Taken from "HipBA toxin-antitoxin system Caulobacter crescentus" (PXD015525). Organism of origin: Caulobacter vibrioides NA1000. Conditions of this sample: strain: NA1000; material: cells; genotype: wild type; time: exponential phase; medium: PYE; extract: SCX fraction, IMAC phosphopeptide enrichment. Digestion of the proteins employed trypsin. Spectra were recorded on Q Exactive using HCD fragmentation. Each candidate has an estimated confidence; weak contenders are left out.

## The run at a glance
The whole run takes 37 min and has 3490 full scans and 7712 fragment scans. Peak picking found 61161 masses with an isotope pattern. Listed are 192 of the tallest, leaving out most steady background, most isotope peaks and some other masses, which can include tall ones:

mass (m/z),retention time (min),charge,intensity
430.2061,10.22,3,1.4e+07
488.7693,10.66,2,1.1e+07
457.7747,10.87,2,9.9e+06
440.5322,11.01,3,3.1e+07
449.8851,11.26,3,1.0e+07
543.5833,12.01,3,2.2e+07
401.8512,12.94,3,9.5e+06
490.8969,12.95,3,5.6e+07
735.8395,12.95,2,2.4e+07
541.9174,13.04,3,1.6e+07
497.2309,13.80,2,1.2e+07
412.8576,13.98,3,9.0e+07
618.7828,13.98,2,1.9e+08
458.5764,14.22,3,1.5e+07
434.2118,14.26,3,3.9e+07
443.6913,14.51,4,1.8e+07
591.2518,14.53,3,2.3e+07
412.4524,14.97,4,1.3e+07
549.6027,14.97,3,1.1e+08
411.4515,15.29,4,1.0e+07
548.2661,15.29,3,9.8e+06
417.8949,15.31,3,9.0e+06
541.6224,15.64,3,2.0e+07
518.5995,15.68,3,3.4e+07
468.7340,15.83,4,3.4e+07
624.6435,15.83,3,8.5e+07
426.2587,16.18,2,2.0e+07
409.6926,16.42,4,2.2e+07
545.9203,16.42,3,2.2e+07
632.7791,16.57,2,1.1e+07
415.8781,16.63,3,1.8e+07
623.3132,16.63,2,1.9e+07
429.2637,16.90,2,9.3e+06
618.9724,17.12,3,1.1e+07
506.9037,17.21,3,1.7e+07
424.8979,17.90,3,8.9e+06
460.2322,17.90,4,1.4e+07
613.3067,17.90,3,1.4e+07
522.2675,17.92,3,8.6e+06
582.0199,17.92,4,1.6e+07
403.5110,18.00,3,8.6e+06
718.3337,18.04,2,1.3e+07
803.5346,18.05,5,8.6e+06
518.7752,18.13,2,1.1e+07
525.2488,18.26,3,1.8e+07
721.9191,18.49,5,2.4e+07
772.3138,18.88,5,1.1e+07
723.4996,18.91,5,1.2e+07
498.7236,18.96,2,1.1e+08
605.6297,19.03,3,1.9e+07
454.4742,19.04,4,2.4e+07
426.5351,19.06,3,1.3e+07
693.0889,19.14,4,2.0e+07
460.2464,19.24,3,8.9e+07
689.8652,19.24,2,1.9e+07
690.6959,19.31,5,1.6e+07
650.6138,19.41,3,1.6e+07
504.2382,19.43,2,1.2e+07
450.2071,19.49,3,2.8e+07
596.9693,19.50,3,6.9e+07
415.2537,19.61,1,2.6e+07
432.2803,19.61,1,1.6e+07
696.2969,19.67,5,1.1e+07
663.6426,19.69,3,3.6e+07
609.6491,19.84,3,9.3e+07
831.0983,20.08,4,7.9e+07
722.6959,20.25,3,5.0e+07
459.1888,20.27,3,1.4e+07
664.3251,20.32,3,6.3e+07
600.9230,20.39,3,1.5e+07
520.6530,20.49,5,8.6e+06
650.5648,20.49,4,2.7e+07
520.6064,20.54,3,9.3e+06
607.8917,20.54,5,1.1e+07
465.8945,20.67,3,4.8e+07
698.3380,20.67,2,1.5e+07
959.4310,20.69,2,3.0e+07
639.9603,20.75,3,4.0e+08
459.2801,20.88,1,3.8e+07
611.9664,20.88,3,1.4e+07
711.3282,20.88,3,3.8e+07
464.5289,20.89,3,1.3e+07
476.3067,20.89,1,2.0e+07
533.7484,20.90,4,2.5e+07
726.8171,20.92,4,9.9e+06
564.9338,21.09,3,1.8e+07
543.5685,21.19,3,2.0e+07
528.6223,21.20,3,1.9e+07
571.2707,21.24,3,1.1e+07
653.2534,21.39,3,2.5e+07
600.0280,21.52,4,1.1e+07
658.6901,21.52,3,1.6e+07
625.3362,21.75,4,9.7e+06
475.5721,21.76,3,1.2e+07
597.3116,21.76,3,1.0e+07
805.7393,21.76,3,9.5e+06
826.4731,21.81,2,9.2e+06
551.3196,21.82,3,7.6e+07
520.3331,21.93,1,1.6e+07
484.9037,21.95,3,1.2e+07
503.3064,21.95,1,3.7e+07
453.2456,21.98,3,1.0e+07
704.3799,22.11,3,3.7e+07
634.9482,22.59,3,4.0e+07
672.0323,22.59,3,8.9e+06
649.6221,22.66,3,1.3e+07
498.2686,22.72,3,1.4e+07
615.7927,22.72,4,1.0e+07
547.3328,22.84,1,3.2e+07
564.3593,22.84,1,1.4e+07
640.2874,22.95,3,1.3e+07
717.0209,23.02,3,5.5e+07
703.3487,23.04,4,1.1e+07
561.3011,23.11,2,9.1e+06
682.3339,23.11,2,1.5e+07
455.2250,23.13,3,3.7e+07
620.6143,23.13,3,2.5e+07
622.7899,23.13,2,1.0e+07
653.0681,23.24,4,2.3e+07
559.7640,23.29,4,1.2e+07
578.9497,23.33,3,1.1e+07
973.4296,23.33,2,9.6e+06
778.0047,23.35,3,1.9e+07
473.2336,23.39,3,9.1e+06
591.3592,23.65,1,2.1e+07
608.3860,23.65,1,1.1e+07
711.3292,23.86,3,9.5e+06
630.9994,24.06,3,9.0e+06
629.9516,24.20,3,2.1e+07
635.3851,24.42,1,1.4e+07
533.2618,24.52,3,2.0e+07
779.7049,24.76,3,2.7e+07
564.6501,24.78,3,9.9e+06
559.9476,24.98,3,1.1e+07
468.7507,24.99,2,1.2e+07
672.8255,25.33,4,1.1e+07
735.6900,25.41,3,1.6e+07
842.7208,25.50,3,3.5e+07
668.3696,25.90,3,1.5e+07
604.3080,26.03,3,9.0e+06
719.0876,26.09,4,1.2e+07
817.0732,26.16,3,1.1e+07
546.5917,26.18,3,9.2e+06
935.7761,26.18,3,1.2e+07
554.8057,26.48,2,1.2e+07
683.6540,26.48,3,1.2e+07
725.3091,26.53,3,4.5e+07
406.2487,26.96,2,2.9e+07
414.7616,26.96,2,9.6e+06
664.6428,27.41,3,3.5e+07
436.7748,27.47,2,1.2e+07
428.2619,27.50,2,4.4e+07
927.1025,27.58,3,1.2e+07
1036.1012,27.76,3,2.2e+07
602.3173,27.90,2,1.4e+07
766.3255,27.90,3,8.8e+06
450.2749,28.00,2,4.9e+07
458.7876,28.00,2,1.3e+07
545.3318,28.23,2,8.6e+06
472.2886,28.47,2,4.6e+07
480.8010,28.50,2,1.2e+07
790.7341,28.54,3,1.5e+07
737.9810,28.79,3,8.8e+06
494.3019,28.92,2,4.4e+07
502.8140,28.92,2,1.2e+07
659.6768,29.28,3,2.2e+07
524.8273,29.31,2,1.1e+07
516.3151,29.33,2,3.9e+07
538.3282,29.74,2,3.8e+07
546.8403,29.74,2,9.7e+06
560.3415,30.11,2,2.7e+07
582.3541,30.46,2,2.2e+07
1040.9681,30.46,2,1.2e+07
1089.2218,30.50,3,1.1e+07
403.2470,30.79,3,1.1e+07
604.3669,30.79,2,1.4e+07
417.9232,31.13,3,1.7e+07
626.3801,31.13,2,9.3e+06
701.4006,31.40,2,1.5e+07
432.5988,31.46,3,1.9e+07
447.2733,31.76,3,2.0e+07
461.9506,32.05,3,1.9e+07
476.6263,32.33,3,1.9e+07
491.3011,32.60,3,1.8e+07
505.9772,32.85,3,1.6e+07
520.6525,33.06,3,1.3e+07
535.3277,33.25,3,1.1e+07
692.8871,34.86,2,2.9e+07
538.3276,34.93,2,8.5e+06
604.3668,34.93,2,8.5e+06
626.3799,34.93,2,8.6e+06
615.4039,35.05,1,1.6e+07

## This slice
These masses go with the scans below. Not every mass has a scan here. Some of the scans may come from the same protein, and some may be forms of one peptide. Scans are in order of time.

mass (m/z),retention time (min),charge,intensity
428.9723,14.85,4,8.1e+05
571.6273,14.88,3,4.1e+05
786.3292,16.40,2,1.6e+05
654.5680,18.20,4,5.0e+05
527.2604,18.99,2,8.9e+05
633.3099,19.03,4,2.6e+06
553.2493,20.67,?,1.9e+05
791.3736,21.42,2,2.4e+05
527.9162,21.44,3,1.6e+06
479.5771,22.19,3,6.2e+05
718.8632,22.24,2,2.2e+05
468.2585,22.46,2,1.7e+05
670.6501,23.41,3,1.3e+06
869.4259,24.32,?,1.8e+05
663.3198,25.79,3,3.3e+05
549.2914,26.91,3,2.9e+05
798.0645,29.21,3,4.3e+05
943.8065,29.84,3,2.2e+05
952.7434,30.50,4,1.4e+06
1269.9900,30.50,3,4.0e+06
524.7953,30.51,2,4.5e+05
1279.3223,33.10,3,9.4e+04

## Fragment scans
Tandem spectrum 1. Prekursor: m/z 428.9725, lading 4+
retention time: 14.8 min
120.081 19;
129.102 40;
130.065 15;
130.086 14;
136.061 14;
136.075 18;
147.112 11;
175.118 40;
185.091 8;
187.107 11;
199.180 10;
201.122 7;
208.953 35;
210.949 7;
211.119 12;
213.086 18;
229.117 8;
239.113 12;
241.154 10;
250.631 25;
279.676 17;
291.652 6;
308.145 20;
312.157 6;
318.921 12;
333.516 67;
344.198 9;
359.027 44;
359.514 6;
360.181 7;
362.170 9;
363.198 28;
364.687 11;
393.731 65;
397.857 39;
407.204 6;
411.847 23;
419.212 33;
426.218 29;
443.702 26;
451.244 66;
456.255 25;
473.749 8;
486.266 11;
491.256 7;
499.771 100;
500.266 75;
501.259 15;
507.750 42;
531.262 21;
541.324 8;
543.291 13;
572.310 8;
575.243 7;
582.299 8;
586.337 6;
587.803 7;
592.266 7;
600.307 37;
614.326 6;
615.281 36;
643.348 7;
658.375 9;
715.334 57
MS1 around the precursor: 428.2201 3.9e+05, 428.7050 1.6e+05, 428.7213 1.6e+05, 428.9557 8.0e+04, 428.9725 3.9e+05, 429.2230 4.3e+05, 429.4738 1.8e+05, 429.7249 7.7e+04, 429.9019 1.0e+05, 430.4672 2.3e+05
Matched peaks: y1+ +R 175.118; y5++ 279.676; y6++ +E 344.198; y7++ +V 393.731; y8++ +D 451.244; y9++ +P 499.771; y9+++ 333.516; b4+ 456.255; b5+ +S 543.291; b6+ +G 600.307; b7+ +D 715.334; y5-NH3+ 541.324; y9-NH3++ 491.256; b2-NH3+ 211.119; b6-H2O+ 582.299; b6-H2O++ 291.652; a6+ 572.310; int(PDV) 312.157
First choice: ARLDSGDPDVEAGVRR
Assignment confidence: confident
Next best: none
Protein: Membrane alanine aminopeptidase (CCNA_01202, A0A0H3C5Y0)

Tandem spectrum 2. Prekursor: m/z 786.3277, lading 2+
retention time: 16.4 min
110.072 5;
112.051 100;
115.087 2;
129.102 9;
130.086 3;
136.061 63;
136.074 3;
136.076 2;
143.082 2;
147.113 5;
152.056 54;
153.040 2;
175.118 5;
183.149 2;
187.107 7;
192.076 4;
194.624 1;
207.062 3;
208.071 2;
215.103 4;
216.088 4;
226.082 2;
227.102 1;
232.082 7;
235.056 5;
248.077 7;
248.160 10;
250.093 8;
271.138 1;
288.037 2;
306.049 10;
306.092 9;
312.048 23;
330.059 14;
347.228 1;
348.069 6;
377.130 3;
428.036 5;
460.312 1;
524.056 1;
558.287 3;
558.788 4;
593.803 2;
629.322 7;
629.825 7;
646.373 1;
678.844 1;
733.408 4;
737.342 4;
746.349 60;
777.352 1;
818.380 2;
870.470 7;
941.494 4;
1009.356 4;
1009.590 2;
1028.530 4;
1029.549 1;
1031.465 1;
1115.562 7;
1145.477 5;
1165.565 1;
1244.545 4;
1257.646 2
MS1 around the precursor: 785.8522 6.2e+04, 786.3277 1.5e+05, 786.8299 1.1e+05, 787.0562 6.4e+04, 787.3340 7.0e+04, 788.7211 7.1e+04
Matched peaks: none made
First choice: no peptide assigned

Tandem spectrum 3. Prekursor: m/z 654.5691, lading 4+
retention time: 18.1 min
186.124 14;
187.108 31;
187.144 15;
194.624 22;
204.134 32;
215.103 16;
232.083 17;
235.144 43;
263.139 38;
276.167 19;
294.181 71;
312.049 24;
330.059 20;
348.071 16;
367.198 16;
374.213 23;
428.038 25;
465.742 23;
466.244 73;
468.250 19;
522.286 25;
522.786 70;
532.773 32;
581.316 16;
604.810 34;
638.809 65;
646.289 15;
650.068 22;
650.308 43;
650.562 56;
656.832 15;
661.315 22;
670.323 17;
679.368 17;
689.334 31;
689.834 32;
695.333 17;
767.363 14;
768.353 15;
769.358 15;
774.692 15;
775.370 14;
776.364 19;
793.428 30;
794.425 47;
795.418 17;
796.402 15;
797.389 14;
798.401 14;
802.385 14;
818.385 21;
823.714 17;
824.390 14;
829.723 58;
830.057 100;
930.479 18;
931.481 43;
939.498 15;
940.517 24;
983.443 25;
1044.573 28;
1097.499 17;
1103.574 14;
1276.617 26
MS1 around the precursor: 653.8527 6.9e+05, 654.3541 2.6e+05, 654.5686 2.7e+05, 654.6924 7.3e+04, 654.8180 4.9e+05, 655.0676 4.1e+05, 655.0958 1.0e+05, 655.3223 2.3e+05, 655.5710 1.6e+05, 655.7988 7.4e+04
Matched peaks: none made
First choice: none found

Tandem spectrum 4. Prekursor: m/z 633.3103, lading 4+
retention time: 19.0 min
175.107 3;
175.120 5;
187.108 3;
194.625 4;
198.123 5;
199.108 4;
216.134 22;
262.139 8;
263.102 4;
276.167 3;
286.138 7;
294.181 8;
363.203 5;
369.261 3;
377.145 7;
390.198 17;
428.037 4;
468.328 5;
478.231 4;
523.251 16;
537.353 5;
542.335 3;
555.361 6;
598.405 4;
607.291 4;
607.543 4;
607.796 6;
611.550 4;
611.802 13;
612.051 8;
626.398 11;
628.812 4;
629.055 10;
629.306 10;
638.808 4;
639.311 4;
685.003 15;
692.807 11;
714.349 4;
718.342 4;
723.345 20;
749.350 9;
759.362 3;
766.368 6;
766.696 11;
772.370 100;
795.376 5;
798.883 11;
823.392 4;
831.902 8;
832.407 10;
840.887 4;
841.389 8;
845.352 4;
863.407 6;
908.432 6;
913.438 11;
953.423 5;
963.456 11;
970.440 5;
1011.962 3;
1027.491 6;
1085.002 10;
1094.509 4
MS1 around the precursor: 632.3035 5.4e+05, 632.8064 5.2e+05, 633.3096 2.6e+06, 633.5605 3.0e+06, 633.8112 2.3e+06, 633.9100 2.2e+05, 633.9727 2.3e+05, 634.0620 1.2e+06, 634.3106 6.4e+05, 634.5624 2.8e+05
Matched peaks: none made
First choice: unassigned

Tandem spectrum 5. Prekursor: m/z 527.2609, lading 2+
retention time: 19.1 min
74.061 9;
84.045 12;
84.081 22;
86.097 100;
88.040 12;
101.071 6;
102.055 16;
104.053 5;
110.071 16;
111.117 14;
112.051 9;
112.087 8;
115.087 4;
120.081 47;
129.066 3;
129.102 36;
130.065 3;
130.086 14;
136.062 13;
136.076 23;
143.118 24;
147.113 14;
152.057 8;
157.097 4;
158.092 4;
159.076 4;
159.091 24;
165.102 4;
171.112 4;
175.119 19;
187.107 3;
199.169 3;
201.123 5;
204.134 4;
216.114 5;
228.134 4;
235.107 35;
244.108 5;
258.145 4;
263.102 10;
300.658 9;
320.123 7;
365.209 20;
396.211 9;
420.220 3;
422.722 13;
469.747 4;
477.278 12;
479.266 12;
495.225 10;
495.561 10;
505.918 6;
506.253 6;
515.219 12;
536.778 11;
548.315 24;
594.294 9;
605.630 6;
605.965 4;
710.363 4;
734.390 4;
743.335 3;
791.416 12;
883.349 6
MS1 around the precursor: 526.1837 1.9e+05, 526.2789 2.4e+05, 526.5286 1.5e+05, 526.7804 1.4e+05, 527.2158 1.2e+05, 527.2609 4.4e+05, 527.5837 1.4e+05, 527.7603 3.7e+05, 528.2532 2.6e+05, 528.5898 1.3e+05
Matched peaks: y1+ +K 147.113; y4+ +SSR 477.278; y5+ +A 548.315; y6+ +W 734.390; y7+ +G 791.416; y7++ 396.211; y8++ +F 469.747; b2+ +DF 263.102; b3+ +G 320.123; y1-H2O+ 129.102; y1-NH3+ 130.086; a1+ 88.040; a2+ 235.107; immonium K-NH3 84.081; immonium R-NH3 112.087; immonium F 120.081; immonium W 159.091
First choice: DFGWASSRK
Assignment confidence: confident
Next best: none
Protein: Membrane alanine aminopeptidase (CCNA_01202, A0A0H3C5Y0)

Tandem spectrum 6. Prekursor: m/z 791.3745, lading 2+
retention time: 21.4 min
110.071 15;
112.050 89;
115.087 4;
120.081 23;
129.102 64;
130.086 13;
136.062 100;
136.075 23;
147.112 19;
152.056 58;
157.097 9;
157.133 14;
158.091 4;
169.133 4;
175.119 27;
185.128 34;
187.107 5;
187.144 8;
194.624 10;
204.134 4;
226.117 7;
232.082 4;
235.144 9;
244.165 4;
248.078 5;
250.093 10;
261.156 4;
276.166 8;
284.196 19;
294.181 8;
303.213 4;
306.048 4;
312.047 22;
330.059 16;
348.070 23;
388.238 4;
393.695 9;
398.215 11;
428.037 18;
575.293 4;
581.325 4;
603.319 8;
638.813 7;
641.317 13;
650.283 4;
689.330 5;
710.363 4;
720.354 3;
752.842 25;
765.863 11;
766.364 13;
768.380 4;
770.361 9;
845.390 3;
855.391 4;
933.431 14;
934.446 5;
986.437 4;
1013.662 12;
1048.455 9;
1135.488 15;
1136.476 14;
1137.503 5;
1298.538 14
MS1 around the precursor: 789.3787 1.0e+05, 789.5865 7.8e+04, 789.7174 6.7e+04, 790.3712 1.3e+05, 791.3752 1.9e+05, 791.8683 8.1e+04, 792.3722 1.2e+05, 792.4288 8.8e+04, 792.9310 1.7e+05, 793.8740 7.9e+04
Matched peaks: y1+ +K 147.112; y2+ +N 261.156; y3+ +H 398.215; y5+ +GW 641.317; y6+ +E 770.361; y7+ +Y 933.431; y8+ +D 1048.455; y9+ +S 1135.488; y10+ +Y 1298.538; b2+ +LA 185.128; b3+ +V 284.196; y1-H2O+ 129.102; y1-NH3+ 130.086; a2+ 157.133; immonium H 110.071; immonium Y 136.075
First choice: LAVYSDYEGWHNK
Assignment confidence: confident
Next best: none
Protein: Membrane alanine aminopeptidase (CCNA_01202, A0A0H3C5Y0)

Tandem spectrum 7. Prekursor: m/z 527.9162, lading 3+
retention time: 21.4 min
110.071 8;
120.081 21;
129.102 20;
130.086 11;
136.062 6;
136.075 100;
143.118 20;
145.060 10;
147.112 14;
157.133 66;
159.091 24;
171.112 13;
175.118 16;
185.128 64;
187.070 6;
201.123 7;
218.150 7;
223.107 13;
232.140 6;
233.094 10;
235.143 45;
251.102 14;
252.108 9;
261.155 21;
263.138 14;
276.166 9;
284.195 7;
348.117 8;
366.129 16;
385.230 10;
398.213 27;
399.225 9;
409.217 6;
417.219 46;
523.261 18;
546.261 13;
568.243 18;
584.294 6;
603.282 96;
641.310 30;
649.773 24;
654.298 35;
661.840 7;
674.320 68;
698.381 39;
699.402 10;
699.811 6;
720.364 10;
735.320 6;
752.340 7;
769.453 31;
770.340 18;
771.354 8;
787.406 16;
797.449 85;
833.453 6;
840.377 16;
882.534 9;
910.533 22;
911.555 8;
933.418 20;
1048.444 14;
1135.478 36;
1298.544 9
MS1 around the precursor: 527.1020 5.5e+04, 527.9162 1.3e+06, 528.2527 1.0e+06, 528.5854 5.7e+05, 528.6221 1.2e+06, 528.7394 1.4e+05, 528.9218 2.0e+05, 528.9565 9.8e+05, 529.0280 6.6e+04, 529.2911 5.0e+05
Same neutral mass as scan 6, in a different charge state and at about the same time. Shared peaks include scan 6's y1+, y2+, y3+, y5+, y7+, y8+, y9+ and y10+.
Matched peaks: y1+ +K 147.112; y2+ +N 261.155; y3+ +H 398.213; y4+ +W 584.294; y5+ +G 641.310; y7+ +YE 933.418; y8+ +D 1048.444; y9+ +S 1135.478; y9++ 568.243; y10+ +Y 1298.544; y10++ 649.773; b2+ +LA 185.128; b3+ +V 284.195; y1-H2O+ 129.102; y1-NH3+ 130.086; y6-H2O+ 752.340; a2+ 157.133; int(YSD-H2O) 348.117; int(YSD) 366.129; immonium H 110.071; immonium Y 136.075; immonium W 159.091
First choice: LAVYSDYEGWHNK
Assignment confidence: confident
Next best: none
Protein: Membrane alanine aminopeptidase (CCNA_01202, A0A0H3C5Y0)
Likely interfering peptide: LRELEGVLAGEGQGR, 3+, precursor 528.62. Ions: y1+ 175.118; y2+ 232.140; y4+ 417.219; y5+ 546.261; y6+ 603.282; y7+ 674.320; b6+ 698.381; y8+ 787.406; b7+ 797.449; b8+ 910.533

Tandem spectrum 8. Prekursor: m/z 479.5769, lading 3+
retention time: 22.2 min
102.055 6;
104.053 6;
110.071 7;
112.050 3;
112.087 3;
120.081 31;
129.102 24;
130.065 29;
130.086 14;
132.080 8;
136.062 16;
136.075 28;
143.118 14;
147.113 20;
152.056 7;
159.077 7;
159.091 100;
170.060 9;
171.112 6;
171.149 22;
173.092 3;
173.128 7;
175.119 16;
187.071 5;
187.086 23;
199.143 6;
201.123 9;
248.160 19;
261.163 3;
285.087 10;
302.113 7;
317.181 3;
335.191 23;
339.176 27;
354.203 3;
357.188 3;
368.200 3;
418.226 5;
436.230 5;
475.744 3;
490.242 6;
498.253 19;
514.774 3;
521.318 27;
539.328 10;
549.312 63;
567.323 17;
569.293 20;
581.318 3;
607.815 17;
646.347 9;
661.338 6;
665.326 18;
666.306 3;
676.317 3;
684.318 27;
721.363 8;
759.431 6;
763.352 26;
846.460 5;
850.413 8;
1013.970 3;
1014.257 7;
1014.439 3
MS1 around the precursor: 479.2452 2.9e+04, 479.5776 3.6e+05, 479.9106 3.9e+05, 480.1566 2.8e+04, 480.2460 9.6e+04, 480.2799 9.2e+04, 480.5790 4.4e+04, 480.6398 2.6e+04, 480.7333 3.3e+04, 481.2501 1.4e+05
Matched peaks: y1+ +K 147.113; y2+ +T 248.160; y3+ +S 335.191; y4+ +Y 498.253; y5+ +A 569.293; y6+ +D 684.318; b3+ +EAR 357.188; b5+ +PL 567.323; y1-H2O+ 129.102; y1-NH3+ 130.086; y3-H2O+ 317.181; y6-H2O+ 666.306; b3-H2O+ 339.176; b4-H2O+ 436.230; b5-H2O+ 549.312; b6-H2O++ 368.200; b7-H2O+ 850.413; a1+ 102.055; a2+ 173.092; a5+ 539.328; int(DA-CO) 159.077; int(DA) 187.071; int(WD) 302.113; immonium R-NH3 112.087; immonium Y 136.075; immonium W 159.091
First choice: EARPLWDAYSTK
Assignment confidence: confident
Next best: none
Protein: Membrane alanine aminopeptidase (CCNA_01202, A0A0H3C5Y0)

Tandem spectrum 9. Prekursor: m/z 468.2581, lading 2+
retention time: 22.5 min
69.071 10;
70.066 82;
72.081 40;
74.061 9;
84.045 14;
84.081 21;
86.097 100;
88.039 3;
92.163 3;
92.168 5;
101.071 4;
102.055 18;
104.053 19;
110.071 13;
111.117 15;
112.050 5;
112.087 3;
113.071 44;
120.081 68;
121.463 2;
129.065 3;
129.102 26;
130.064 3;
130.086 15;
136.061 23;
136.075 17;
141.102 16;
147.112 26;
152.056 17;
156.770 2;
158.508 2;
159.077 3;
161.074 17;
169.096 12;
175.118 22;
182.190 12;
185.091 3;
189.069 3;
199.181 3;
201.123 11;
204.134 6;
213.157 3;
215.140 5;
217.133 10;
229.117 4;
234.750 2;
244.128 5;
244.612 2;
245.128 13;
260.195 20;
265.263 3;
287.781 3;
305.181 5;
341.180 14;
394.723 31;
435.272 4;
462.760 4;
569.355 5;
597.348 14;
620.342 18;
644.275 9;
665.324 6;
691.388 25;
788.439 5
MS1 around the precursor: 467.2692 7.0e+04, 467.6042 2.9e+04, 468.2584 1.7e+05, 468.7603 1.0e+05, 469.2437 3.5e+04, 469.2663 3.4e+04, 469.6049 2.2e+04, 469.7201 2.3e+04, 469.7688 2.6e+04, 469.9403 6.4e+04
Matched peaks: y1+ +R 175.118; y3+ +FI 435.272; y6+ +AGQ 691.388; y7+ +P 788.439; y7++ 394.723; b2+ +FP 245.128; a2+ 217.133; int(AG) 129.065; int(PA-CO) 141.102; int(PA) 169.096; immonium P 70.066; immonium Q-NH3 84.045; immonium L/I 86.097; immonium Q 101.071; immonium R-NH3 112.087; immonium F 120.081
First choice: FPAGQFIR
Assignment confidence: confident
Next best: none
Protein: Phenylalanine-4-hydroxylase (phhA, Q9A7V7)

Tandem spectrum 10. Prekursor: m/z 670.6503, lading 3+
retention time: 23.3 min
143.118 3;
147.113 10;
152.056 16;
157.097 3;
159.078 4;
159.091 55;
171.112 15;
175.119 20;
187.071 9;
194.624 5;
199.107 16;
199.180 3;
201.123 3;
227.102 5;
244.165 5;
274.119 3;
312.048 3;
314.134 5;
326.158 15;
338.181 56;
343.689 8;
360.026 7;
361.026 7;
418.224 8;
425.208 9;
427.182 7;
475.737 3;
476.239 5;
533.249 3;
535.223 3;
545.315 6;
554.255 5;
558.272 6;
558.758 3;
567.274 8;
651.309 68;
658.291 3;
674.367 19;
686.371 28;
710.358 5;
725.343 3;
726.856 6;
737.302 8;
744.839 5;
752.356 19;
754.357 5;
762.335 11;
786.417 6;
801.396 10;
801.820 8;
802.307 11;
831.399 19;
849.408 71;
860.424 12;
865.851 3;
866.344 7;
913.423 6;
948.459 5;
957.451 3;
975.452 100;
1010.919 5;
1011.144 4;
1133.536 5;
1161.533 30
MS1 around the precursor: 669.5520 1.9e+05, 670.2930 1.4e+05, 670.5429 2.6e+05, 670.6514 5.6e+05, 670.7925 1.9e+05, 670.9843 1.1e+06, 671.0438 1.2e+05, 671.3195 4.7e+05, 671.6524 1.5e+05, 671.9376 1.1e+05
Matched peaks: y1+ +R 175.119; y2+ +Y 338.181; y4+ +TD 554.255; y5+ +P 651.309; y5++ 326.158; y6+ +T 752.356; y7+ +P 849.408; y7++ 425.208; b4+ 545.315; b5+ +E 674.367; b7+ +GE 860.424; b8+ +D 975.452; b9+ +W 1161.533; y7-H2O+ 831.399; a9+ 1133.536; int(EG-CO) 159.078; int(PT-CO) 171.112; int(EG) 187.071; int(PT) 199.107; int(PTD) 314.134; immonium W 159.091
First choice: FRQLEGEDWPTPTDYR
Assignment confidence: confident
Next best: none
Protein: Membrane alanine aminopeptidase (CCNA_01202, A0A0H3C5Y0)

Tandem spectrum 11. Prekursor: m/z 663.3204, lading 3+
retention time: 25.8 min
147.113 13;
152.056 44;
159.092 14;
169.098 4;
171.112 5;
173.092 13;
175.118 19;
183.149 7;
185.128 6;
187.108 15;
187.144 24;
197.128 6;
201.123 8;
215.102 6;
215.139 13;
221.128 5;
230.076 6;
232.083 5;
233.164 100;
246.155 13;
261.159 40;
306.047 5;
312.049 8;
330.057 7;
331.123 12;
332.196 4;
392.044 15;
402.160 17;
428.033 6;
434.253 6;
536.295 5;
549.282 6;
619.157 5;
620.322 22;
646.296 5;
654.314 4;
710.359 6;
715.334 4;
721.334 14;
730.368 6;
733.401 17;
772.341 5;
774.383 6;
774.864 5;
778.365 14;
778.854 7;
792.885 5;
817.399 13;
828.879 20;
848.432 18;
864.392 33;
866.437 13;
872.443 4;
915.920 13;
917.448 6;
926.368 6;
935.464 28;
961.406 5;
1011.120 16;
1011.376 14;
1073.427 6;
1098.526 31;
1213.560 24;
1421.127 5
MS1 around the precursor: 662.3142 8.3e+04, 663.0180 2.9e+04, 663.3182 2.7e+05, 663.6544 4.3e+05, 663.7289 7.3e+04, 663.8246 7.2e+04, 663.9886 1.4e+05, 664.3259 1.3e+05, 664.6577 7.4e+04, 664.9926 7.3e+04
Matched peaks: y1+ +K 147.113; y3+ +RM 434.253; y4+ +D 549.282; y5+ +A 620.322; y6+ +I 733.401; y7+ +D 848.432; y8+ +S 935.464; y9+ +Y 1098.526; y10+ +D 1213.560; y12++ +DL 721.334; y13++ +N 778.365; y14++ +T 828.879; y15++ +A 864.392; b2+ +FL 261.159; b3+ +A 332.196; y8-H2O+ 917.448; a2+ 233.164; int(AT) 173.092; int(LA) 185.128; int(ND) 230.076; int(TND) 331.123; int(ATND) 402.160
First choice: FLATNDLDYSDIADRMK
Assignment confidence: confident
Next best: none
Protein: Cytochrome cbb3 oxidase, cytochrome c subunit ccoO (ccoO, A0A0H3C6N3)

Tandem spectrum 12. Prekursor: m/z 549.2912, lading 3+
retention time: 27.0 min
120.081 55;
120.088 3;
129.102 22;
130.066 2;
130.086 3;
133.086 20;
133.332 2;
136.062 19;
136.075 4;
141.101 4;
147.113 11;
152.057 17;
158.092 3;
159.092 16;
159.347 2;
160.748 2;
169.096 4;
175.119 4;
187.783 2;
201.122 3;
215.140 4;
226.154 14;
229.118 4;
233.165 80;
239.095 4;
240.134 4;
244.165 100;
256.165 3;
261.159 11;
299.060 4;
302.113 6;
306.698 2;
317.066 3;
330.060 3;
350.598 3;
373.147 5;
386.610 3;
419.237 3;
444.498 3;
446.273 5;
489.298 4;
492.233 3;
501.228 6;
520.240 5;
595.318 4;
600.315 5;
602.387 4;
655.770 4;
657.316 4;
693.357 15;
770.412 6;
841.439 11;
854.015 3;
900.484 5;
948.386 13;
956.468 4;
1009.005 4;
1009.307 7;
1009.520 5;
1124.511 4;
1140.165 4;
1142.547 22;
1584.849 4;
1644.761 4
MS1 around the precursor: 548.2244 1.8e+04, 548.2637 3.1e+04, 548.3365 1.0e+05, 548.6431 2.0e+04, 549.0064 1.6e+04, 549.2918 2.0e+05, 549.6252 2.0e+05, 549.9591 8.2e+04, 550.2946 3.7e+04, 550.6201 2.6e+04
Matched peaks: y1+ +K 147.113; y2+ +P 244.165; y8+ 900.484; y11++ +DAL 600.315; y12++ +W 693.357; b2+ +FI 261.159; y1-H2O+ 129.102; y1-NH3+ 130.086; y2-H2O+ 226.154; a2+ 233.165; int(WD) 302.113; int(WDA) 373.147; int(KQED) 501.228; immonium F 120.081; immonium W 159.092
First choice: FIWDALGVKQEDPK
Assignment confidence: fairly confident
Next best: none
Protein: Membrane alanine aminopeptidase (CCNA_01202, A0A0H3C5Y0)

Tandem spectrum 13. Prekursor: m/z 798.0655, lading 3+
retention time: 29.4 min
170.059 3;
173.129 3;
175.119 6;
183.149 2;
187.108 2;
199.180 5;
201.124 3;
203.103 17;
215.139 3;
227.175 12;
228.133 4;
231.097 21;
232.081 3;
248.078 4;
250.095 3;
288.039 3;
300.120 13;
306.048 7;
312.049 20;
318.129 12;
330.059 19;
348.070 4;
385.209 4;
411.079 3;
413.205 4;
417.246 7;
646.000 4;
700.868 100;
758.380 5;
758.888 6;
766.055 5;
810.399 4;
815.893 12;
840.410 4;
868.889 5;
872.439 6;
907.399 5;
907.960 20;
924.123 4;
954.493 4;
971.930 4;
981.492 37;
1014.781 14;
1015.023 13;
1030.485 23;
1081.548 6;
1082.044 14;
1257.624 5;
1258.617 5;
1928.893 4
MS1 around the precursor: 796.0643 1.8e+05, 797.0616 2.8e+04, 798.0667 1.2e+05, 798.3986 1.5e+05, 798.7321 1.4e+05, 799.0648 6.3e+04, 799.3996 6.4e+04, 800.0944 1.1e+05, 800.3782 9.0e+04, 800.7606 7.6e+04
Matched peaks: y1+ +R 175.119; y3+ +LE 417.246; y12++ 700.868; y13++ +D 758.380; y14++ +D 815.893; y15++ +L 872.439; y16++ +A 907.960; y17++ +F 981.492; y19++ +SI 1081.548; b2+ +TE 231.097; b3+ +S 318.129; b3-H2O+ 300.120; b4-H2O+ 413.205; a2+ 203.103; int(SI-CO) 173.129; int(SI) 201.124; y13++ 13C 758.888; y19++ 13C 1082.044
First choice: TESIFALDDPSPNRIGFDLER
Assignment confidence: confident
Next best: none
Protein: Phenylalanine-4-hydroxylase (phhA, Q9A7V7)

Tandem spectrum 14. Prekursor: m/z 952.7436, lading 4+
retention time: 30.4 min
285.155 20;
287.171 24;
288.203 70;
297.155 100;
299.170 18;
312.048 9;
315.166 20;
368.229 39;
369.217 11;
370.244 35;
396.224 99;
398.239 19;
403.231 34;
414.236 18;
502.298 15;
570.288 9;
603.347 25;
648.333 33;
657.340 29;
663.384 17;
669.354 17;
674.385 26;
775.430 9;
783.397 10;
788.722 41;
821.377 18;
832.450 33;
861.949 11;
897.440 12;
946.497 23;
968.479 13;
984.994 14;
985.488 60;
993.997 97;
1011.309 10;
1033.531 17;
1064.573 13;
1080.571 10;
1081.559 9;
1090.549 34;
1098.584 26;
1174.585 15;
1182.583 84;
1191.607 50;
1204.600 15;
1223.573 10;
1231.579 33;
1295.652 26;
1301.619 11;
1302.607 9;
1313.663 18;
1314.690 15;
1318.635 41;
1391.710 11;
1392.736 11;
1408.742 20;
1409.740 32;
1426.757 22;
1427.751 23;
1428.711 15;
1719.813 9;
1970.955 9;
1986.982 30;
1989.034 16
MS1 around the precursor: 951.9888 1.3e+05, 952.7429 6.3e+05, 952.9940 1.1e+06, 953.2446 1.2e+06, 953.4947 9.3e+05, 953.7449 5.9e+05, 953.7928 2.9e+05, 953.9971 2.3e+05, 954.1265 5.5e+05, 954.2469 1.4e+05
Matched peaks: y2+ +LR 288.203; y3+ +D 403.231; y4+ +V 502.298; y5+ +T 603.347; y6+ +A 674.385; y7+ +T 775.430; y8+ +G 832.450; y9+ +N 946.497; y10+ +S 1033.531; y11+ +G 1090.549; y12+ +N 1204.600; y13+ +N 1318.635; y17+ 1719.813; y20+ +PGI 1986.982; y20++ 993.997; y24++ 1191.607; b4+ 315.166; b5+ +V 414.236; b10+ 985.488; b11+ +L 1098.584; b13+ +NT 1313.663; b14+ +L 1426.757; y13-NH3+ 1301.619; y20-H2O++ 984.994; b4-H2O+ 297.155; b5-H2O+ 396.224; b10-NH3+ 968.479; b11-H2O+ 1080.571; b11-NH3+ 1081.559; b13-H2O+ 1295.652; b14-H2O+ 1408.742; b14-NH3+ 1409.740; a4+ 287.171; int(QAV) 299.170; int(PGIT) 369.217; int(PGITSN) 570.288; b14+ 13C 1427.751
First choice: ASGVVNTENLLNTLPQAVPGITSNVNNGSNGTATVDLR
Assignment confidence: confident
Next best: none
Protein: TonB-dependent receptor (CCNA_02910, A0A0H3CBS1)

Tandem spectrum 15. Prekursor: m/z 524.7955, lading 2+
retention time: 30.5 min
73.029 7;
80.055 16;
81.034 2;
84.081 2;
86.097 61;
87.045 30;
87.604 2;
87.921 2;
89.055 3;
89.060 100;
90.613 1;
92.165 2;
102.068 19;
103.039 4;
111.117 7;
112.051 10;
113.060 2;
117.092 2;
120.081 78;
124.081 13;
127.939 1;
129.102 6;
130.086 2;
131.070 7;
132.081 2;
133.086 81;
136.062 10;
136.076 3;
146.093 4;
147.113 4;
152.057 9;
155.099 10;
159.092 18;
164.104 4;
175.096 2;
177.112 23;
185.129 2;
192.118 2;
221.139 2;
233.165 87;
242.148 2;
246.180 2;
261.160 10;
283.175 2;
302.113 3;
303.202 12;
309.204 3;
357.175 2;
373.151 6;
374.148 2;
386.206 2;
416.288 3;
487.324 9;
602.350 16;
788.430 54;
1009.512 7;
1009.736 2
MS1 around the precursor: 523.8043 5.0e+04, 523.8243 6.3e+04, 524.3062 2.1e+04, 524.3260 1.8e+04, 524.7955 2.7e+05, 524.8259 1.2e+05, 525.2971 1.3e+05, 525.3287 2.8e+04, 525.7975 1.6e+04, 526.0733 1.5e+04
Compared with scan 12, this peptide measures about 597.28 Da lighter. Recurring here: that scan's b2+ and y1+. Moved by the same mass: scan 12's y8+ to 303.202 (y3+ here).
Matched peaks: y1+ +K 147.113; y2+ +V 246.180; y3+ +G 303.202; y4+ +L 416.288; y5+ +A 487.324; y6+ +D 602.350; y7+ +W 788.430; b2+ +FI 261.160; y1-H2O+ 129.102; y1-NH3+ 130.086; y7-NH3++ 386.206; a2+ 233.165; int(AL) 185.129; int(ALG) 242.148; int(WD) 302.113; int(DALG) 357.175; int(WDA) 373.151; immonium K-NH3 84.081; immonium L/I 86.097; immonium F 120.081; immonium W 159.092
First choice: FIWDALGVK
Assignment confidence: confident
Next best: none
Protein: Membrane alanine aminopeptidase (CCNA_01202, A0A0H3C5Y0)

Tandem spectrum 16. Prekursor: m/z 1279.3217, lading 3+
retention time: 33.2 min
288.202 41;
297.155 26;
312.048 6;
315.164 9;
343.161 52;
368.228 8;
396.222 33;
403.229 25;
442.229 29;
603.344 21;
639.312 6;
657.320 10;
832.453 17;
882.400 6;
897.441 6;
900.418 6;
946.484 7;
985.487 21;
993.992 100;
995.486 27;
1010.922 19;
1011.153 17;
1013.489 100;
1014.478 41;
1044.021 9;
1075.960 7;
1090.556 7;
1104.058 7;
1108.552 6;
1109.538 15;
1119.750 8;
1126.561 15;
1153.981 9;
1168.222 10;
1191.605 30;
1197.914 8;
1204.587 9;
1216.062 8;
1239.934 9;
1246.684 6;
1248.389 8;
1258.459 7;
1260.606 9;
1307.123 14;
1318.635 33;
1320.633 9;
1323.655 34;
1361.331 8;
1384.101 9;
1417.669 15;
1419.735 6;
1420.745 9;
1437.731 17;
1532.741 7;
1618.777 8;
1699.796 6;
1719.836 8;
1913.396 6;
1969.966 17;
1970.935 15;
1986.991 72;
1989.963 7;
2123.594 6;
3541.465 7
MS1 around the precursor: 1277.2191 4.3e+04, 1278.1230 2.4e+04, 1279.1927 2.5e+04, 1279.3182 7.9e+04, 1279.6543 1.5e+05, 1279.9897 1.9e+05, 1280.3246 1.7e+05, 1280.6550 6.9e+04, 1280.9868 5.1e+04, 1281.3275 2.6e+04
Matched peaks: y2+ +LR 288.202; y3+ +D 403.229; y5+ +TV 603.344; y8+ +GTA 832.453; y9+ +N 946.484; y11+ +GS 1090.556; y12+ +N 1204.587; y13+ +N 1318.635; y16+ +SNV 1618.777; y17+ +T 1719.836; y20+ +PGI 1986.991; y20++ 993.992; y24++ 1191.605; b4+ 343.161; b5+ +V 442.229; b7+ +NT 657.320; b10+ +ENL 1013.489; b11+ +L 1126.561; y20-NH3+ 1969.966; y20-NH3++ 985.487; b7-H2O+ 639.312; b9-H2O+ 882.400; b10-H2O+ 995.486; b11-H2O+ 1108.552; b11-NH3+ 1109.538; b13-H2O+ 1323.655; b14-NH3+ 1437.731; a4+ 315.164; int(PQA) 297.155; int(PQAV) 396.222
First choice: [+27.9949]-ASGVVNTENLLNTLPQAVPGITSNVNNGSNGTATVDLR
Assignment confidence: tentative
Next best: none
Protein: TonB-dependent receptor (CCNA_02910, A0A0H3CBS1), if the peptide is right

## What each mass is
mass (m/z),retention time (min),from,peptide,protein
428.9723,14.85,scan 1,ARLDSGDPDVEAGVRR,Membrane alanine aminopeptidase (A0A0H3C5Y0)
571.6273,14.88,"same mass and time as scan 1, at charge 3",ARLDSGDPDVEAGVRR,Membrane alanine aminopeptidase (A0A0H3C5Y0)
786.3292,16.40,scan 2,no label,-
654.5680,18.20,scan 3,no label,-
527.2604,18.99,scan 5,DFGWASSRK,Membrane alanine aminopeptidase (A0A0H3C5Y0)
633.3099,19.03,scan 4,no label,-
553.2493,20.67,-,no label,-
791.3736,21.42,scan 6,LAVYSDYEGWHNK,Membrane alanine aminopeptidase (A0A0H3C5Y0)
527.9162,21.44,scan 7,LAVYSDYEGWHNK,Membrane alanine aminopeptidase (A0A0H3C5Y0)
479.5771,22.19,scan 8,EARPLWDAYSTK,Membrane alanine aminopeptidase (A0A0H3C5Y0)
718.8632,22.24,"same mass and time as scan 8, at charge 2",EARPLWDAYSTK,Membrane alanine aminopeptidase (A0A0H3C5Y0)
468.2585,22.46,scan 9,FPAGQFIR,phhA
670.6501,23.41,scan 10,FRQLEGEDWPTPTDYR,Membrane alanine aminopeptidase (A0A0H3C5Y0)
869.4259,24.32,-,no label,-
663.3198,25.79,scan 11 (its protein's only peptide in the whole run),FLATNDLDYSDIADRMK,ccoO (rests on one peptide)
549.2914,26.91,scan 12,FIWDALGVKQEDPK,Membrane alanine aminopeptidase (A0A0H3C5Y0)
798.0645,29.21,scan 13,TESIFALDDPSPNRIGFDLER,phhA
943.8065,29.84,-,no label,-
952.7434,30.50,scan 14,ASGVVNTENLLNTLPQAVPGITSNVNNGSNGTATVDLR,TonB-dependent receptor (A0A0H3CBS1)
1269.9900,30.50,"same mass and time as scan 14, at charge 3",ASGVVNTENLLNTLPQAVPGITSNVNNGSNGTATVDLR,TonB-dependent receptor (A0A0H3CBS1)
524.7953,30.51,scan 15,FIWDALGVK,Membrane alanine aminopeptidase (A0A0H3C5Y0)
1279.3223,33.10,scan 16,[+27.9949]-ASGVVNTENLLNTLPQAVPGITSNVNNGSNGTATVDLR (only a guess),"TonB-dependent receptor (A0A0H3CBS1), if the peptide is right"

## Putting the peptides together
- Scans 1, 5, 6, 7, 8, 10, 12 and 15: 7 peptides of Membrane alanine aminopeptidase (CCNA_01202, A0A0H3C5Y0). These scans cover residues 41-56, 230-242, 331-353, 368-379 and 602-617 of its 807 residues.
- Scans 9 and 13: 2 peptides of Phenylalanine-4-hydroxylase (phhA, Q9A7V7). These scans cover residues 107-114 and 197-217 of its 294 residues.